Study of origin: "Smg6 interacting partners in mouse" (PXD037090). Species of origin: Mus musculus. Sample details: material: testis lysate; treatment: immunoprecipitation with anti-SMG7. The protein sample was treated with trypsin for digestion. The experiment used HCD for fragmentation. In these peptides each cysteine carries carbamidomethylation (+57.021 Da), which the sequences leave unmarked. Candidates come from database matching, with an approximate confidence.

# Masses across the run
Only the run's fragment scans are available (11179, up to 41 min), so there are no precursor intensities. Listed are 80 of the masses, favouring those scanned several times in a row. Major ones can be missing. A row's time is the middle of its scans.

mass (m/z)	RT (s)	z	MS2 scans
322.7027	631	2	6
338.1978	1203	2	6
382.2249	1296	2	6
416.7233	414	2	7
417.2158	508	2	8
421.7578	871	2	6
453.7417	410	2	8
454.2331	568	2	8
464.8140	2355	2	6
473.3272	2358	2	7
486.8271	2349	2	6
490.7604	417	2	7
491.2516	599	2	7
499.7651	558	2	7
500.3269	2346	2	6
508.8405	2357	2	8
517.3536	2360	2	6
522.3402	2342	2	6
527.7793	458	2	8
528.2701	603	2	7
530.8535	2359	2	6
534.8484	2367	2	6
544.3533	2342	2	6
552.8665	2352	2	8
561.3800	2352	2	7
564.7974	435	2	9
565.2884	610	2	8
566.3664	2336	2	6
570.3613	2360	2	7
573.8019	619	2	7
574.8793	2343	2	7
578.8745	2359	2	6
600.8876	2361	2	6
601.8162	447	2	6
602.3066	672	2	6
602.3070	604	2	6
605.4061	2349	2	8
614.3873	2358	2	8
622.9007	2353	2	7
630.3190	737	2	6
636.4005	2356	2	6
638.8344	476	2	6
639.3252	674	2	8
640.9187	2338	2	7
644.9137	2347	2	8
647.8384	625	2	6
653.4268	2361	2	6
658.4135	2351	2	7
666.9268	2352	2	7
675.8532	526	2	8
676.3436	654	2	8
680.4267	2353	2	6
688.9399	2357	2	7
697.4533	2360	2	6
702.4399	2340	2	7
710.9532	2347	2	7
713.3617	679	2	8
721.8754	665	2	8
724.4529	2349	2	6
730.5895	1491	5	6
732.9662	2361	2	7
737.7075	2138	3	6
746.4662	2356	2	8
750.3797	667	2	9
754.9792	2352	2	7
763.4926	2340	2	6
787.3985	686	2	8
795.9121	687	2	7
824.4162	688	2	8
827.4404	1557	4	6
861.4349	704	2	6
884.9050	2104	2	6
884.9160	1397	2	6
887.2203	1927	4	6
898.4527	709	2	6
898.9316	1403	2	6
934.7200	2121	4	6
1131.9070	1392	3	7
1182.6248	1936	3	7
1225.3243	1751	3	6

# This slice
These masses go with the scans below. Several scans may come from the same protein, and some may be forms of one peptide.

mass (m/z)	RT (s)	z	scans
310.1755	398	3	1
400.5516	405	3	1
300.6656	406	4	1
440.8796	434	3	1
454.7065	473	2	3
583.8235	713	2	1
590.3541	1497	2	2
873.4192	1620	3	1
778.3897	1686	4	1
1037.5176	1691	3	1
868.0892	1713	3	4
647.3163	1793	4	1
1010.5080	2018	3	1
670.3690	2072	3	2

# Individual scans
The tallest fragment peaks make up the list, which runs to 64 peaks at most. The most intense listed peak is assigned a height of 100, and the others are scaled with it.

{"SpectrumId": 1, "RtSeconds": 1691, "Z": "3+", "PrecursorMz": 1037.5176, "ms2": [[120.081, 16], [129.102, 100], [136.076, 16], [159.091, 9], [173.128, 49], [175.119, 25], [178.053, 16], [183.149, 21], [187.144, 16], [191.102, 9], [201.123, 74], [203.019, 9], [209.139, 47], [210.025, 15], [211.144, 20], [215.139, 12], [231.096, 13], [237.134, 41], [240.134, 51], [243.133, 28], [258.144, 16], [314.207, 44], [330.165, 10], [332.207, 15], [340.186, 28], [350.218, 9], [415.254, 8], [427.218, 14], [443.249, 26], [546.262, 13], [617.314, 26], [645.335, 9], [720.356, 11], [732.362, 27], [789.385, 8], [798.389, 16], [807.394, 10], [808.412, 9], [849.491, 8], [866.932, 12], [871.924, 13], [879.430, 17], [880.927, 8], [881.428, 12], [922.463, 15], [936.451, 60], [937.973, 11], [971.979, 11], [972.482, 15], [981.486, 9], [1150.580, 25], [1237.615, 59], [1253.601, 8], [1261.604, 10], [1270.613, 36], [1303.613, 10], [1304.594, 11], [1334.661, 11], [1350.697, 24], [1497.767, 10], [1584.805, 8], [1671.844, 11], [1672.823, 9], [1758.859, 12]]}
Candidate peptides: {"SLLEKPSELMSHSSSFLSLTGFSVNQER": "99%"}
Source protein: Nonsense-mediated mRNA decay factor SMG7 (Smg7, Q5RJH6)
Labelled peaks: immonium F at 120.08, a2 at 173.13, y1 at 175.12, internal-LT-CO at 187.14, b2 at 201.12, internal-LT at 215.14, internal-EK-H2O at 240.13, internal-LE at 243.13, internal-EK at 258.14, b3 at 314.21, internal-SEL at 330.17, a4 at 415.25, internal-PSEL at 427.22, b4 at 443.25, y4 at 546.26, y5 at 645.34, b13 2+ at 720.36, y6 at 732.36, b15-H2O 2+ at 798.39, b15 2+ at 807.39, b16-H2O 2+ at 871.92, y7 at 879.43, b16 2+ at 880.93, b16 2+ 13C at 881.43, y8 at 936.45, b18-H2O 2+ at 971.98, b18-NH3 2+ at 972.48, y10 at 1150.58, y11 at 1237.62, y23-H2O 2+ at 1261.60, y23 2+ at 1270.61, y24 2+ at 1334.66, y12 at 1350.70, y13 at 1497.77, y14 at 1584.81, y15 at 1671.84, y16 at 1758.86

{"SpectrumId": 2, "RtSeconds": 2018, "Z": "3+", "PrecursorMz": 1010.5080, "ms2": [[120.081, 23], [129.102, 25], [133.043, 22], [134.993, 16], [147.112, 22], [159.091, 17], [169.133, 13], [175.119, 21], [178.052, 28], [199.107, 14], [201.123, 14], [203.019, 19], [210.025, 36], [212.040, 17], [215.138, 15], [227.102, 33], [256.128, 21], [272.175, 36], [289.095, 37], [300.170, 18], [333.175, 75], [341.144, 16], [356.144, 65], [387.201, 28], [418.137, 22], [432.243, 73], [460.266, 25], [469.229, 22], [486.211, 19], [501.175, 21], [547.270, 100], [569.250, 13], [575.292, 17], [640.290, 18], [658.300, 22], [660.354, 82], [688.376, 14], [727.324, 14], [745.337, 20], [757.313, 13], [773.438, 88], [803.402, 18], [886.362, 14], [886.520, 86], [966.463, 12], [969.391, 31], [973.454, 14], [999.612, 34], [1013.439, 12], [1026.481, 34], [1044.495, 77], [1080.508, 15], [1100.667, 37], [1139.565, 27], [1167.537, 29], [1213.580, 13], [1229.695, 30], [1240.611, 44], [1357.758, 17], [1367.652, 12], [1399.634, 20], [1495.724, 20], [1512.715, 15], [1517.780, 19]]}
Candidate peptides: {"WISPGTTETAPEEICQETLLLIDVGEK": "99%"}
Source protein: Ly6/PLAUR domain containing 11 (Lypd11, A0A0U1RNJ8)
Labelled peaks: y1-H2O at 129.10, immonium C(cam) at 133.04, y1 at 147.11, immonium W at 159.09, internal-PE-CO at 199.11, internal-IS at 201.12, internal-TL at 215.14, internal-PE at 227.10, internal-PGT at 256.13, a2 at 272.18, internal-CQ at 289.10, b2 at 300.17, y3 at 333.18, internal-PEE at 356.14, b3 at 387.20, internal-CQE at 418.14, y4 at 432.24, internal-PEEI at 469.23, y5 at 547.27, y6 at 660.35, internal-PEEICQ at 757.31, y7 at 773.44, y8 at 886.52, b9 at 973.45, y9 at 999.61, b10-H2O at 1026.48, b10 at 1044.50, y11 at 1229.70, y12 at 1357.76, b13 at 1399.63, b14 at 1512.72, y13 at 1517.78

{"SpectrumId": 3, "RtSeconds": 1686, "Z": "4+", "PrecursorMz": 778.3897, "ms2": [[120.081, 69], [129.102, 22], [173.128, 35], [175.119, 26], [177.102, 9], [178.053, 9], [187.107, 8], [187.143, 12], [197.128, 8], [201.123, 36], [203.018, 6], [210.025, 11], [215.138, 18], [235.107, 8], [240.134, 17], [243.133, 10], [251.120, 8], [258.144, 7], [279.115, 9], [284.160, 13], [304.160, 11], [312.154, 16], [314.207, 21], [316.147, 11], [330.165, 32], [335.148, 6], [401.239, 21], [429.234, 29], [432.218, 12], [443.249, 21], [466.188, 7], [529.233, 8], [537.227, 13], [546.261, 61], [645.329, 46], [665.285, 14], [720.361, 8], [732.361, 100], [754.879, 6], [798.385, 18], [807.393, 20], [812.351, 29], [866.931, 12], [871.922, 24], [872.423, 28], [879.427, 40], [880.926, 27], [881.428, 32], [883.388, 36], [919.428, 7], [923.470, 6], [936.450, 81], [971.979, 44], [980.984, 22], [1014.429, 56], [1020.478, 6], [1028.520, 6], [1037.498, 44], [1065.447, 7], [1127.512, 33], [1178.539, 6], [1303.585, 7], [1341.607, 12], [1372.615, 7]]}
Same neutral mass as scan 1, in a different charge state and at about the same time. The peaks in common include that scan's b15 2+, b16 2+, y1, y4, y5, y6, y7 and y8.
Candidate peptides: {"SLLEKPSELMSHSSSFLSLTGFSVNQER": "99%"}
Source protein: Nonsense-mediated mRNA decay factor SMG7 (Smg7, Q5RJH6)
Labelled peaks: immonium F at 120.08, a2 at 173.13, y1 at 175.12, internal-SV at 187.11, internal-LT-CO at 187.14, internal-LT-H2O at 197.13, b2 at 201.12, internal-LT at 215.14, internal-SF at 235.11, internal-EK-H2O at 240.13, internal-LE at 243.13, internal-EK at 258.14, y2 at 304.16, internal-SEL-H2O at 312.15, b3 at 314.21, internal-SEL at 330.17, y3 at 432.22, b4 at 443.25, y4-NH3 at 529.23, y4 at 546.26, y5 at 645.33, b13 2+ at 720.36, y6 at 732.36, b15-H2O 2+ at 798.39, b15 2+ at 807.39, b16-H2O 2+ at 871.92, b16-H2O 2+ 13C at 872.42, y7 at 879.43, b16 2+ at 880.93, b16 2+ 13C at 881.43, y8-NH3 at 919.43, y8 at 936.45, b18-H2O 2+ at 971.98, b18 2+ at 980.98, y9-NH3 at 1020.48, b19-H2O 2+ at 1028.52, y9 at 1037.50

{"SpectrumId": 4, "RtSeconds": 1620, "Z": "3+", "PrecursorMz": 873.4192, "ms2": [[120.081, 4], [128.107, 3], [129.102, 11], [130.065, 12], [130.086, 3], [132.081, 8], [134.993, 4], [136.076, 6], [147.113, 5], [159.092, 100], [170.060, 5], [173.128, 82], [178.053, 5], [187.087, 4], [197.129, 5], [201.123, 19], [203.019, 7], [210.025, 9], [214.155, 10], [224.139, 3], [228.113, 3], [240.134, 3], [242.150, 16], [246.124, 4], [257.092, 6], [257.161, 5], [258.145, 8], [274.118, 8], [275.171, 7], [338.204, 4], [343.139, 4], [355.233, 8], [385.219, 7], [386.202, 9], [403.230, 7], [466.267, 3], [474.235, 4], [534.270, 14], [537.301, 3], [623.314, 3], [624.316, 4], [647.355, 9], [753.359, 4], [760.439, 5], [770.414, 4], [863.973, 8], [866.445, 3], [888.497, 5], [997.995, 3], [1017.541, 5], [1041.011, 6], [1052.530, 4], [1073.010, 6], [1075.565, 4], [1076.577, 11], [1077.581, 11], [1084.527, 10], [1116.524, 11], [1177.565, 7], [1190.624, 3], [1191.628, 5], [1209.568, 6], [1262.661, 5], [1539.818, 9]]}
Candidate peptides: {"SIWSSSM(ox)M(ox)HPGPSALEQLLMQQK": "98%"}
Source protein: Nonsense-mediated mRNA decay factor SMG7 (Smg7, Q5RJH6)
Labelled peaks: y1-H2O at 129.10, y1-NH3 at 130.09, y1 at 147.11, immonium W at 159.09, a2 at 173.13, b2 at 201.12, internal-QL-CO at 214.16, internal-QL at 242.15, internal-WS-CO at 246.12, y2-H2O at 257.16, y2-NH3 at 258.15, internal-WS at 274.12, y2 at 275.17, internal-QLL at 355.23, y3-H2O at 385.22, y3-NH3 at 386.20, y3 at 403.23, b4 at 474.24, y4 at 534.27, y5 at 647.36, y6 at 760.44, y14 2+ at 770.41, y7 at 888.50, y8 at 1017.54, y19-CH4SO 2+ at 1041.01, y19 2+ at 1073.01, y20-CH4SO 2+ at 1084.53, y20 2+ at 1116.52, y21-CH4SO 2+ at 1177.57, y21 2+ at 1209.57, y14 at 1539.82

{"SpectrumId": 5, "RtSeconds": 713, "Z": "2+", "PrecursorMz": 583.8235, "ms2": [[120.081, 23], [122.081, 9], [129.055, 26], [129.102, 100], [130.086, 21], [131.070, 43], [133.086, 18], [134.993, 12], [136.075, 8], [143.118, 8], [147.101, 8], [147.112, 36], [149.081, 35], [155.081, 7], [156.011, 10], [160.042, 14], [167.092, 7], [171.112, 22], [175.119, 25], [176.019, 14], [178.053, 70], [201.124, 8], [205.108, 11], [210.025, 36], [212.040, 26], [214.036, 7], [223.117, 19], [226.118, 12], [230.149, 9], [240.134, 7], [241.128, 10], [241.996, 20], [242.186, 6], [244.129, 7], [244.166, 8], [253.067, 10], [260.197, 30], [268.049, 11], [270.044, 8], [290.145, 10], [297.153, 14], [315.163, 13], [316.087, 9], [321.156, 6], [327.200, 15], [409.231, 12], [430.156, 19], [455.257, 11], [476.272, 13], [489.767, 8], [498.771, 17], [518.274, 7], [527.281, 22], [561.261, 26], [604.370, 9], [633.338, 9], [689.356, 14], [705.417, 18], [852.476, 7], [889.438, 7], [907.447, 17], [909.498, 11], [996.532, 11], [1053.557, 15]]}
Candidate peptides: {"LGSGFTKSEIK": "99%"}
Source protein: Ly6/PLAUR domain containing 11 (Lypd11, A0A0U1RNJ8)
Labelled peaks: immonium F at 120.08, y1-H2O at 129.10, y1-NH3 at 130.09, a2 at 143.12, y1 at 147.11, b2 at 171.11, a3 at 230.15, b3-H2O at 240.13, y2-H2O at 242.19, y2 at 260.20, b4-H2O at 297.15, b4 at 315.16, y8 2+ at 455.26, y4 at 476.27, y9-H2O 2+ at 489.77, y9 2+ at 498.77, y10-H2O 2+ at 518.27, y10 2+ at 527.28, y5 at 604.37, y6 at 705.42, y7 at 852.48, b9-H2O at 889.44, b9 at 907.45, y8 at 909.50, y9 at 996.53, y10 at 1053.56

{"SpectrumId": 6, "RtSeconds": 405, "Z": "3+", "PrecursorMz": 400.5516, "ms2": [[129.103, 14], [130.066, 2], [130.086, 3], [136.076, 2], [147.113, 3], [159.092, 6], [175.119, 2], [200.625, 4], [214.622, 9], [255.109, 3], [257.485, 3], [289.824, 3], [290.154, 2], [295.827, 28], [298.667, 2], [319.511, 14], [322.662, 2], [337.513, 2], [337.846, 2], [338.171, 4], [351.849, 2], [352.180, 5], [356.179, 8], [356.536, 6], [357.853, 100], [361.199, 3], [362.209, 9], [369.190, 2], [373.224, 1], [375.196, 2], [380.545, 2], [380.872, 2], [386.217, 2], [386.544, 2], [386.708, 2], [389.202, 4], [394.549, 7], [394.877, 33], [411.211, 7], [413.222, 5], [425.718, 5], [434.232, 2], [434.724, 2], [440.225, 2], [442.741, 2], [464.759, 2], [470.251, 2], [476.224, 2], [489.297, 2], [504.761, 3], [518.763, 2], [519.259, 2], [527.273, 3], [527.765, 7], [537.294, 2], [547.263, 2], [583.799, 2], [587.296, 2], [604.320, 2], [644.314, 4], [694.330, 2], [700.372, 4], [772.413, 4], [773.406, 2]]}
Candidate peptides: {"DRRPADRWK": "99%"}
Source protein: Nonsense-mediated mRNA decay factor SMG7 (Smg7, Q5RJH6)
Labelled peaks: y1-H2O at 129.10, y1-NH3 at 130.09, y1 at 147.11, immonium W at 159.09, b3 2+ at 214.62, b2-NH3 at 255.11, b5-NH3 2+ at 290.15, b5 2+ at 298.67, b6 2+ at 356.18, y8 3+ at 362.21, y6 2+ at 386.71, parent-H2O 3+ at 394.55, parent-NH3 3+ at 394.88, b3-NH3 at 411.21, b7-NH3 2+ at 425.72, b7 2+ at 434.23, internal-RPAD at 440.23, y7 2+ at 464.76, y3 at 489.30, b8-NH3 2+ at 518.76, b8 2+ at 527.27, y4-NH3 at 587.30, y4 at 604.32, b6-NH3 at 694.33, y6 at 772.41

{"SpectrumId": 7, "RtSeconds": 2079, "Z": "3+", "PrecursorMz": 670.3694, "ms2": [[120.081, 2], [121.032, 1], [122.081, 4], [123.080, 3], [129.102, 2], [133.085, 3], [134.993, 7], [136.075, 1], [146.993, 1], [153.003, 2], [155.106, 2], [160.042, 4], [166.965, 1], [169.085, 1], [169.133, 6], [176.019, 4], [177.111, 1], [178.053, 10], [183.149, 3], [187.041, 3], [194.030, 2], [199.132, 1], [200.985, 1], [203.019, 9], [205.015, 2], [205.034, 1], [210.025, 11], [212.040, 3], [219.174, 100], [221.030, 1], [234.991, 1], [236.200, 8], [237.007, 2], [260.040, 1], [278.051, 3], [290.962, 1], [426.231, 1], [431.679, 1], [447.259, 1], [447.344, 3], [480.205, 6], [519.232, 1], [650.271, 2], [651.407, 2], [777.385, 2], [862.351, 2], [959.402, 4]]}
Candidate peptides: {"LGSILLNILIPPDMPCSR": "60%", "another sequence or form": "40%"}
Source protein: Nuclear pore complex protein Nup50 (Nup50l, Q3V2K7), if the peptide is right
Labelled peaks: y7 2+ at 431.68, y8 2+ at 480.21, y4 at 519.23, y5 at 650.27, y7 at 862.35, y8 at 959.40

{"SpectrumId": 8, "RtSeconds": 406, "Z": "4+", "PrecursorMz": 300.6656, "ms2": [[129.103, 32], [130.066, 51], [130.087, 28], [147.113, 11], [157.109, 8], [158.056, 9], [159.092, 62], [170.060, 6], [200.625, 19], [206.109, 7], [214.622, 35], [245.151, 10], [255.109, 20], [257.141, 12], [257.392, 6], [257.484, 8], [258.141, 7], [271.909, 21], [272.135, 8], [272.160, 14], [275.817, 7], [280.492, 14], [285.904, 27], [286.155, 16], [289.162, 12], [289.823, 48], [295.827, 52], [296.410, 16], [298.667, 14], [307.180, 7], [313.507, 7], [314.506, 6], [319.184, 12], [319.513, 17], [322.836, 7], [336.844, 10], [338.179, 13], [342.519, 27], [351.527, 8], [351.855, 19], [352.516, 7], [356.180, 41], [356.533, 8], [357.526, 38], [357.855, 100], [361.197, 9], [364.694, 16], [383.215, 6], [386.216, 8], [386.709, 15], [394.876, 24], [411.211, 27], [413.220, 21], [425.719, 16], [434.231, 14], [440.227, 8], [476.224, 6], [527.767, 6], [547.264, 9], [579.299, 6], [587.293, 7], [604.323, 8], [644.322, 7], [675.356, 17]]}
The same neutral mass as scan 6, in a different charge state and at about the same time. The peaks in common include that scan's b3 2+, b5 2+, b6 2+, b7 2+, y1, y4 and y6 2+.
Candidate peptides: {"DRRPADRWK": "99%"}
Source protein: Nonsense-mediated mRNA decay factor SMG7 (Smg7, Q5RJH6)
Labelled peaks: y1-H2O at 129.10, y1-NH3 at 130.09, y1 at 147.11, immonium W at 159.09, b3-NH3 2+ at 206.11, b3 2+ at 214.62, y3 2+ at 245.15, b2-NH3 at 255.11, y6 3+ at 258.14, y8 4+ at 271.91, b2 at 272.14, y8 4+ 13C at 272.16, b7 3+ at 289.82, parent-NH3 4+ at 296.41, b5 2+ at 298.67, y5 2+ at 338.18, b8 3+ at 351.86, b6 2+ at 356.18, y6 2+ at 386.71, b3-NH3 at 411.21, b7-NH3 2+ at 425.72, b7 2+ at 434.23, internal-RPAD at 440.23, b5-NH3 at 579.30, y4-NH3 at 587.29, y4 at 604.32, y5 at 675.36

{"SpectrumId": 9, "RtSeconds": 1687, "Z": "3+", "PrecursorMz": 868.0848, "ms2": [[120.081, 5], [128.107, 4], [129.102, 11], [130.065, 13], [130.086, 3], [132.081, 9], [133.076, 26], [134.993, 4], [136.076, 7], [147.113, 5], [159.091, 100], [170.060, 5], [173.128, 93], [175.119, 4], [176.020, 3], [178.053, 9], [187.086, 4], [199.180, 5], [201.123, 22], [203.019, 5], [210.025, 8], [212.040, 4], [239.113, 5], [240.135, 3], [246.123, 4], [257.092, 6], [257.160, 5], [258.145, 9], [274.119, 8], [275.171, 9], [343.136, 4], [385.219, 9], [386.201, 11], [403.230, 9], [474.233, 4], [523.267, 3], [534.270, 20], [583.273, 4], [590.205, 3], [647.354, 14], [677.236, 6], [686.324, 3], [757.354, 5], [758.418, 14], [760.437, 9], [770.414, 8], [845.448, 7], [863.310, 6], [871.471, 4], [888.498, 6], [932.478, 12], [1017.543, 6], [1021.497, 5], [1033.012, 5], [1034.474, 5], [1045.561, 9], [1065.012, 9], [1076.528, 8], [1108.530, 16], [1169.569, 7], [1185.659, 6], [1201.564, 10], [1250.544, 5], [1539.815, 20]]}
Compared with scan 4, this peptide measures about 16.00 Da lighter. Recurring here: that scan's y3, y4, y5, y6, y7, y8, y14 and y14 2+. Moved by the same mass, divided by the ion's charge: scan 4's y19 2+ to 1065.01, y20 2+ to 1108.53, y21 2+ to 1201.56.
Candidate peptides: {"SIWSSSM(ox)MHPGPSALEQLLMQQK": "55%", "SIWSSSMM(ox)HPGPSALEQLLMQQK": "45%"}
Source protein: Nonsense-mediated mRNA decay factor SMG7 (Smg7, Q5RJH6)
Labelled peaks, assuming the first: y1-H2O at 129.10, y1-NH3 at 130.09, y1 at 147.11, immonium W at 159.09, a2 at 173.13, b2 at 201.12, internal-WS-CO at 246.12, y2-H2O at 257.16, y2-NH3 at 258.15, internal-WS at 274.12, y2 at 275.17, y3-H2O at 385.22, y3-NH3 at 386.20, y3 at 403.23, b4 at 474.23, y4 at 534.27, y5 at 647.35, y6 at 760.44, y14 2+ at 770.41, y7-NH3 at 871.47, y7 at 888.50, y8 at 1017.54, y18 2+ at 1021.50, y19-CH4SO 2+ at 1033.01, y19 2+ at 1065.01, y20-CH4SO 2+ at 1076.53, y20 2+ at 1108.53, y21-CH4SO 2+ at 1169.57, y21 2+ at 1201.56, y14 at 1539.82

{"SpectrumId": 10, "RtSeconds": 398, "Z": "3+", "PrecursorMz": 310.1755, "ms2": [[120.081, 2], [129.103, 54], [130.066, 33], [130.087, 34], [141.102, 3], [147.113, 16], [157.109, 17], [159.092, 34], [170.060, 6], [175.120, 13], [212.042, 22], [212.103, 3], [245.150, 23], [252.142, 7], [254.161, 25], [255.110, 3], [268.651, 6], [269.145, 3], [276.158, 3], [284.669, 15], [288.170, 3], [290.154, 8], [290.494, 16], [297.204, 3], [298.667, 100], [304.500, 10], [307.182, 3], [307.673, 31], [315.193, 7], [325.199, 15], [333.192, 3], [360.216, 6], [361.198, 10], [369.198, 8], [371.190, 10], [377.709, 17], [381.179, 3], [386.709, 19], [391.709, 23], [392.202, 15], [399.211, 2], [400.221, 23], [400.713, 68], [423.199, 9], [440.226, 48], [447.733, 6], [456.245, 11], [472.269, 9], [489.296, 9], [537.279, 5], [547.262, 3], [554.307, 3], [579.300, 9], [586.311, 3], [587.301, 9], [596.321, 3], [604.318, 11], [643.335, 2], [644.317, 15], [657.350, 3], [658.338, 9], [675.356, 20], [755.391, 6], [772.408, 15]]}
Relative to scan 6, this peptide measures about 271.13 Da lighter. Shared peaks include that scan's y1, y3, y4, y6 and y6 2+. Shifted by that mass, divided by the ion's charge: that scan's b7 2+ to 298.67 (b5 2+ here), b8 2+ to 391.71 (b6 2+ here).
Candidate peptides: {"RPADRWK": "99%"}
Source protein: Nonsense-mediated mRNA decay factor SMG7 (Smg7, Q5RJH6)
Labelled peaks: y1-H2O at 129.10, y1-NH3 at 130.09, y1 at 147.11, immonium W at 159.09, b4-NH3 2+ at 212.10, y3 2+ at 245.15, b2 at 254.16, b5-NH3 2+ at 290.15, a3 at 297.20, b5 2+ at 298.67, parent-NH3 3+ at 304.50, b3-H2O at 307.18, b3 at 325.20, y2 at 333.19, y6-H2O 2+ at 377.71, y6 2+ at 386.71, b6 2+ at 391.71, b4-NH3 at 423.20, b4 at 440.23, y3-NH3 at 472.27, y3 at 489.30, b5-NH3 at 579.30, y4-H2O at 586.31, y4-NH3 at 587.30, b5 at 596.32, y4 at 604.32, y5-H2O at 657.35, y5-NH3 at 658.34, y5 at 675.36, y6-NH3 at 755.39, y6 at 772.41

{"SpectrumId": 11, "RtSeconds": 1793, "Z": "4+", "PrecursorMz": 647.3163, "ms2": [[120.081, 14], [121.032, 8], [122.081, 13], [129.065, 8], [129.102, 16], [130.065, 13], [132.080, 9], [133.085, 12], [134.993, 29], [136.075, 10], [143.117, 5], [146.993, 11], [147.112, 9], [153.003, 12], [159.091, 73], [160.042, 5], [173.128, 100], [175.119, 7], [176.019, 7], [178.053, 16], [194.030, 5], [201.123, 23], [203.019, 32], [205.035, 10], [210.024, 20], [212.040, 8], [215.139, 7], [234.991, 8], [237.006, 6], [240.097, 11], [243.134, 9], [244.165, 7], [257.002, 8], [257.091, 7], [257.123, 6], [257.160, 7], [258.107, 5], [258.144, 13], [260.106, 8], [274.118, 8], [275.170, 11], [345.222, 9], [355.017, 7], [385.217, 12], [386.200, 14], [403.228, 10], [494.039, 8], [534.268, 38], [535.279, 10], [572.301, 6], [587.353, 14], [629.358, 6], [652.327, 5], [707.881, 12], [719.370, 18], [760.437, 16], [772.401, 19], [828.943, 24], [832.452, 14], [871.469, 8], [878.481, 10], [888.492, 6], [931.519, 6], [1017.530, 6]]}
Against scan 4, the neutral mass is about 32.00 Da lighter. The peaks in common include scan 4's b2, y1, y2, y3, y4, y6, y7 and y8.
Candidate peptides: {"SIWSSSMMHPGPSALEQLLMQQK": "90%"}
Source protein: Nonsense-mediated mRNA decay factor SMG7 (Smg7, Q5RJH6)
Labelled peaks: y1-H2O at 129.10, y1 at 147.11, immonium W at 159.09, a2 at 173.13, b2 at 201.12, y2-H2O at 257.16, y2-NH3 at 258.14, y2 at 275.17, y3-H2O at 385.22, y3-NH3 at 386.20, y3 at 403.23, y4 at 534.27, y6 at 760.44, y7-NH3 at 871.47, y7 at 888.49, y8 at 1017.53

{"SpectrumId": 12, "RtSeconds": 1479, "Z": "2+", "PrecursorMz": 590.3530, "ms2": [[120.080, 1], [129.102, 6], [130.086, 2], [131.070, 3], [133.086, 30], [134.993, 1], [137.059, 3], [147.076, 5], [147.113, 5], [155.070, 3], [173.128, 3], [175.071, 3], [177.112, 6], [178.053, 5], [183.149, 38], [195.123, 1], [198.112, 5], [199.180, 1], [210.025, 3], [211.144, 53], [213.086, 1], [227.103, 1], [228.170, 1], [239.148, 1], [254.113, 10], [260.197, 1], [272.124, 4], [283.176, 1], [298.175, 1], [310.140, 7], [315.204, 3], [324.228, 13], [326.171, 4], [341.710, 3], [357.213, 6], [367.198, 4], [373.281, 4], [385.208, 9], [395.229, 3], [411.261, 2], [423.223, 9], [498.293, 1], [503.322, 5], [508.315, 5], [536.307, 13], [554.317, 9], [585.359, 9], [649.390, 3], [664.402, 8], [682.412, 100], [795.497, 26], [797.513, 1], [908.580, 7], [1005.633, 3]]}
Candidate peptides: {"SSPLLPPDLLK": "99%"}
Source protein: Nonsense-mediated mRNA decay factor SMG7 (Smg7, Q5RJH6)
Labelled peaks: y1-H2O at 129.10, y1-NH3 at 130.09, a2 at 147.08, y1 at 147.11, b2 at 175.07, internal-PL-CO at 183.15, internal-PL at 211.14, internal-PD at 213.09, b3-H2O at 254.11, y2 at 260.20, b3 at 272.12, internal-SPL at 298.18, internal-PPD at 310.14, internal-PLL at 324.23, internal-PDL at 326.17, y6 2+ at 341.71, a4 at 357.21, b4-H2O at 367.20, y3 at 373.28, b4 at 385.21, internal-SPLL at 411.26, internal-LPPD at 423.22, b5 at 498.29, y9 2+ at 503.32, internal-PPDLL at 536.31, y5 at 585.36, y6-H2O at 664.40, y6 at 682.41, y7 at 795.50, y8 at 908.58, y9 at 1005.63

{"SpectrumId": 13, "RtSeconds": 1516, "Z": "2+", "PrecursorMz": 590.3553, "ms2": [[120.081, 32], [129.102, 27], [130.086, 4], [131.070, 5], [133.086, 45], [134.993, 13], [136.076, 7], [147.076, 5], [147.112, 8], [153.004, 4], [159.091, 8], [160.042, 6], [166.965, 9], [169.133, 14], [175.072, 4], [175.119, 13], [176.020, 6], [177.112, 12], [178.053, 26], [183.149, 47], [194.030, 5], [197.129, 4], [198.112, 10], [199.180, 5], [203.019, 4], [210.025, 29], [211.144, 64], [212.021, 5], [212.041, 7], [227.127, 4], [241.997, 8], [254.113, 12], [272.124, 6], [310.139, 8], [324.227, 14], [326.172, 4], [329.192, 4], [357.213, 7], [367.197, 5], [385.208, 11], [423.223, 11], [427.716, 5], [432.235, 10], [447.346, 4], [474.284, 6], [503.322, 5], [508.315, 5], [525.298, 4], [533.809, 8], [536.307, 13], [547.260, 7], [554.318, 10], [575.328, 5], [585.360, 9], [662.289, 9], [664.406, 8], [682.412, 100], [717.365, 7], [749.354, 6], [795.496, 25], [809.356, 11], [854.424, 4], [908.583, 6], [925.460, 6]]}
Same precursor as scan 12. Shared peaks include that scan's b3, b4, y1, y5, y6, y7, y8 and y9 2+.
Candidate peptides: {"SSPLLPPDLLK": "99%"}
Source protein: Nonsense-mediated mRNA decay factor SMG7 (Smg7, Q5RJH6)
Labelled peaks: y1-H2O at 129.10, y1-NH3 at 130.09, a2 at 147.08, y1 at 147.11, b2 at 175.07, b3-H2O at 254.11, b3 at 272.12, internal-PPD at 310.14, internal-PLL at 324.23, internal-PDL at 326.17, a4 at 357.21, b4-H2O at 367.20, b4 at 385.21, internal-LPPD at 423.22, y9 2+ at 503.32, internal-PPDLL at 536.31, y5 at 585.36, y6-H2O at 664.41, y6 at 682.41, y7 at 795.50, y8 at 908.58

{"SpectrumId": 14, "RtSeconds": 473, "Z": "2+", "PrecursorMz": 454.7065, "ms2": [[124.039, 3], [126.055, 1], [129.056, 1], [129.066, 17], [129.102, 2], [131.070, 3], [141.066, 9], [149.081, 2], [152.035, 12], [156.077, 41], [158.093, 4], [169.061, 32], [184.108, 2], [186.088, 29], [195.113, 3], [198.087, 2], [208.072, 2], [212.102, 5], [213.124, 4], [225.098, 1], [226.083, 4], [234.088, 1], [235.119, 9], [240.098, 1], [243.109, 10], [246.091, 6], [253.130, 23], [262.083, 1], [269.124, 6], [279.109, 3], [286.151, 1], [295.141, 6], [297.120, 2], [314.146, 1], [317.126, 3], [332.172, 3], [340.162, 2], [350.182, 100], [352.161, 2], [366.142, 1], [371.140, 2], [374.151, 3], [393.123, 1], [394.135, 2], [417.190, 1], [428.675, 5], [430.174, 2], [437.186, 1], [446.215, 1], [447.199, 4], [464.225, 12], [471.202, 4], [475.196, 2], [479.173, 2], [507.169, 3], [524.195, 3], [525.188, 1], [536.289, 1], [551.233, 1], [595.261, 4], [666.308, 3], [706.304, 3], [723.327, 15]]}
Candidate peptides: {"GQGAMNPPH": "99%"}
Source protein: Nonsense-mediated mRNA decay factor SMG7 (Smg7, Q5RJH6)
Labelled peaks: internal-GA at 129.07, y1 at 156.08, a2 at 158.09, b2-NH3 at 169.06, internal-NP-CO at 184.11, b2 at 186.09, internal-PP at 195.11, internal-NP at 212.10, b3-H2O at 225.10, b3-NH3 at 226.08, y2-H2O at 235.12, b3 at 243.11, internal-MN at 246.09, y2 at 253.13, a4 at 286.15, b4-NH3 at 297.12, b4 at 314.15, internal-AMN at 317.13, y3-H2O at 332.17, y3 at 350.18, internal-GAMN at 374.15, y4-H2O at 446.22, y4-NH3 at 447.20, y4 at 464.23, y5 at 595.26, y6 at 666.31, y7-NH3 at 706.30, y7 at 723.33

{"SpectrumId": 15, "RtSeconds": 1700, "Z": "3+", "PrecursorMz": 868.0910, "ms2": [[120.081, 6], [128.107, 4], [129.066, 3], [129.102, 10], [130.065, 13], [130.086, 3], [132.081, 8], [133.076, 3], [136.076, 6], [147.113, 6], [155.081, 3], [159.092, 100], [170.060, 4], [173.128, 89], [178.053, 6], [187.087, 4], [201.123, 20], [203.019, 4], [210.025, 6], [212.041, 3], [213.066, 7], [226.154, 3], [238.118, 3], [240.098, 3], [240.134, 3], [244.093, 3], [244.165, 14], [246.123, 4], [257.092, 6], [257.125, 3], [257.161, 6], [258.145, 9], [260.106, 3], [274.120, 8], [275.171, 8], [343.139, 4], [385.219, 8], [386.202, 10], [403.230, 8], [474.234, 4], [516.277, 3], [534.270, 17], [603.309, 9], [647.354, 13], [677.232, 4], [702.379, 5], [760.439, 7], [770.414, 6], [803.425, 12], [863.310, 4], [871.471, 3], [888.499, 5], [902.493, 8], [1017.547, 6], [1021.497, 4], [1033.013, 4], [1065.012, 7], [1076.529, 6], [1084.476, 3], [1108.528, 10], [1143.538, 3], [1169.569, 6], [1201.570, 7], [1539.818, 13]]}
Compared with scan 4, the neutral mass is about 15.98 Da lighter. Shared peaks include that scan's y3, y4, y5, y6, y7, y8, y14 and y14 2+. Moved by the same mass, divided by the ion's charge: scan 4's y19 2+ to 1065.01, y20 2+ to 1108.53, y21 2+ to 1201.57.
Candidate peptides: {"SIWSSSM(ox)MHPGPSALEQLLMQQK": "55%", "SIWSSSMM(ox)HPGPSALEQLLMQQK": "40%"}
Source protein: Nonsense-mediated mRNA decay factor SMG7 (Smg7, Q5RJH6)
Labelled peaks, assuming the first: y1-H2O at 129.10, y1-NH3 at 130.09, y1 at 147.11, internal-PG at 155.08, immonium W at 159.09, a2 at 173.13, b2 at 201.12, internal-WS-CO at 246.12, internal-QQ at 257.13, y2-H2O at 257.16, y2-NH3 at 258.15, internal-MQ at 260.11, internal-WS at 274.12, y2 at 275.17, y3-H2O at 385.22, y3-NH3 at 386.20, y3 at 403.23, b4 at 474.23, y4 at 534.27, y5 at 647.35, y6 at 760.44, y14 2+ at 770.41, y7-NH3 at 871.47, y7 at 888.50, y8 at 1017.55, y18 2+ at 1021.50, y19-CH4SO 2+ at 1033.01, y19 2+ at 1065.01, y20-CH4SO 2+ at 1076.53, y20 2+ at 1108.53, y21-CH4SO 2+ at 1169.57, y21 2+ at 1201.57, y14 at 1539.82

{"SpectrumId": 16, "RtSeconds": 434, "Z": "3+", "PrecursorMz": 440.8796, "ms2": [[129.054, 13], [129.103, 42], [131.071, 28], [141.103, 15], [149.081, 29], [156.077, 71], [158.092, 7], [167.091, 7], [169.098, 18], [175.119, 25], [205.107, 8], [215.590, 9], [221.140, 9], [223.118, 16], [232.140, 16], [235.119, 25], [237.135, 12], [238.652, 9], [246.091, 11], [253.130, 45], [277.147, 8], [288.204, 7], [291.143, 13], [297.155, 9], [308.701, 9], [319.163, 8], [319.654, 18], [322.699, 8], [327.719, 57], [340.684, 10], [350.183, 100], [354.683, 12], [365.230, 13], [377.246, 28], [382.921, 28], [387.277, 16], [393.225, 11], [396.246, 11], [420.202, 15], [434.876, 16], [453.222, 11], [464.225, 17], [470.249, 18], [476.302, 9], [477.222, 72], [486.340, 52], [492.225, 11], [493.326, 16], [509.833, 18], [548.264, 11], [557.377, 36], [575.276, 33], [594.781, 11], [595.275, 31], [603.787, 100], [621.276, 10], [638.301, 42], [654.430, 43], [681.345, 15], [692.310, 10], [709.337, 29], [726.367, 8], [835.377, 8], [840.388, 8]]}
Against scan 14, the neutral mass is about 412.22 Da heavier. Shared peaks include scan 14's y1, y2, y3, y4 and y5. Shifted by that mass: that scan's b4 to 726.37 (b7 here).
Candidate peptides: {"QQRGQGAMNPPH": "99%"}
Source protein: Nonsense-mediated mRNA decay factor SMG7 (Smg7, Q5RJH6)
Labelled peaks: y1 at 156.08, y2-H2O at 235.12, y2 at 253.13, b5-NH3 2+ at 291.14, b6-H2O 2+ at 319.16, b6-NH3 2+ at 319.65, y3 at 350.18, b7-H2O 2+ at 354.68, b8-H2O 2+ at 420.20, parent-H2O 3+ at 434.88, b4-NH3 at 453.22, y4 at 464.23, b4 at 470.25, b9-H2O 2+ at 477.22, y5 at 595.28, b6-NH3 at 638.30, b7-NH3 at 709.34, b7 at 726.37, b8-NH3 at 840.39

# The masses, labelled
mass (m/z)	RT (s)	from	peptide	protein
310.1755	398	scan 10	RPADRWK	Smg7
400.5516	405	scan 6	DRRPADRWK	Smg7
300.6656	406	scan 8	DRRPADRWK	Smg7
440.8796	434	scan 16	QQRGQGAMNPPH	Smg7
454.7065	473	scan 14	GQGAMNPPH	Smg7
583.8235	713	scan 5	LGSGFTKSEIK	Lypd11
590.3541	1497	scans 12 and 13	SSPLLPPDLLK	Smg7
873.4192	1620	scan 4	SIWSSSM(ox)M(ox)HPGPSALEQLLMQQK	Smg7
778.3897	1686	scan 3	SLLEKPSELMSHSSSFLSLTGFSVNQER	Smg7
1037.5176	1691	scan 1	SLLEKPSELMSHSSSFLSLTGFSVNQER	Smg7
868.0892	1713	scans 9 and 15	SIWSSSM(ox)MHPGPSALEQLLMQQK (site uncertain)	Smg7
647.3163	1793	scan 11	SIWSSSMMHPGPSALEQLLMQQK	Smg7
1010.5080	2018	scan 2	WISPGTTETAPEEICQETLLLIDVGEK	Lypd11
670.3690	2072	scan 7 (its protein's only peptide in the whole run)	LGSILLNILIPPDMPCSR (uncertain)	Nup50l, if the peptide is right (rests on one peptide)

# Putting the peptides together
- Scans 1, 3, 4, 6, 8, 9, 10, 11, 12, 13, 14, 15 and 16: 7 peptides of Nonsense-mediated mRNA decay factor SMG7 (Smg7, Q5RJH6). These scans cover residues 869-879, 917-944, 1040-1048, 1102-1124 and 1127-1138 of its 1138 residues.
- Scans 2 and 5: 2 peptides of Ly6/PLAUR domain containing 11 (Lypd11, A0A0U1RNJ8). These scans cover residues 34-71 of its 192 residues.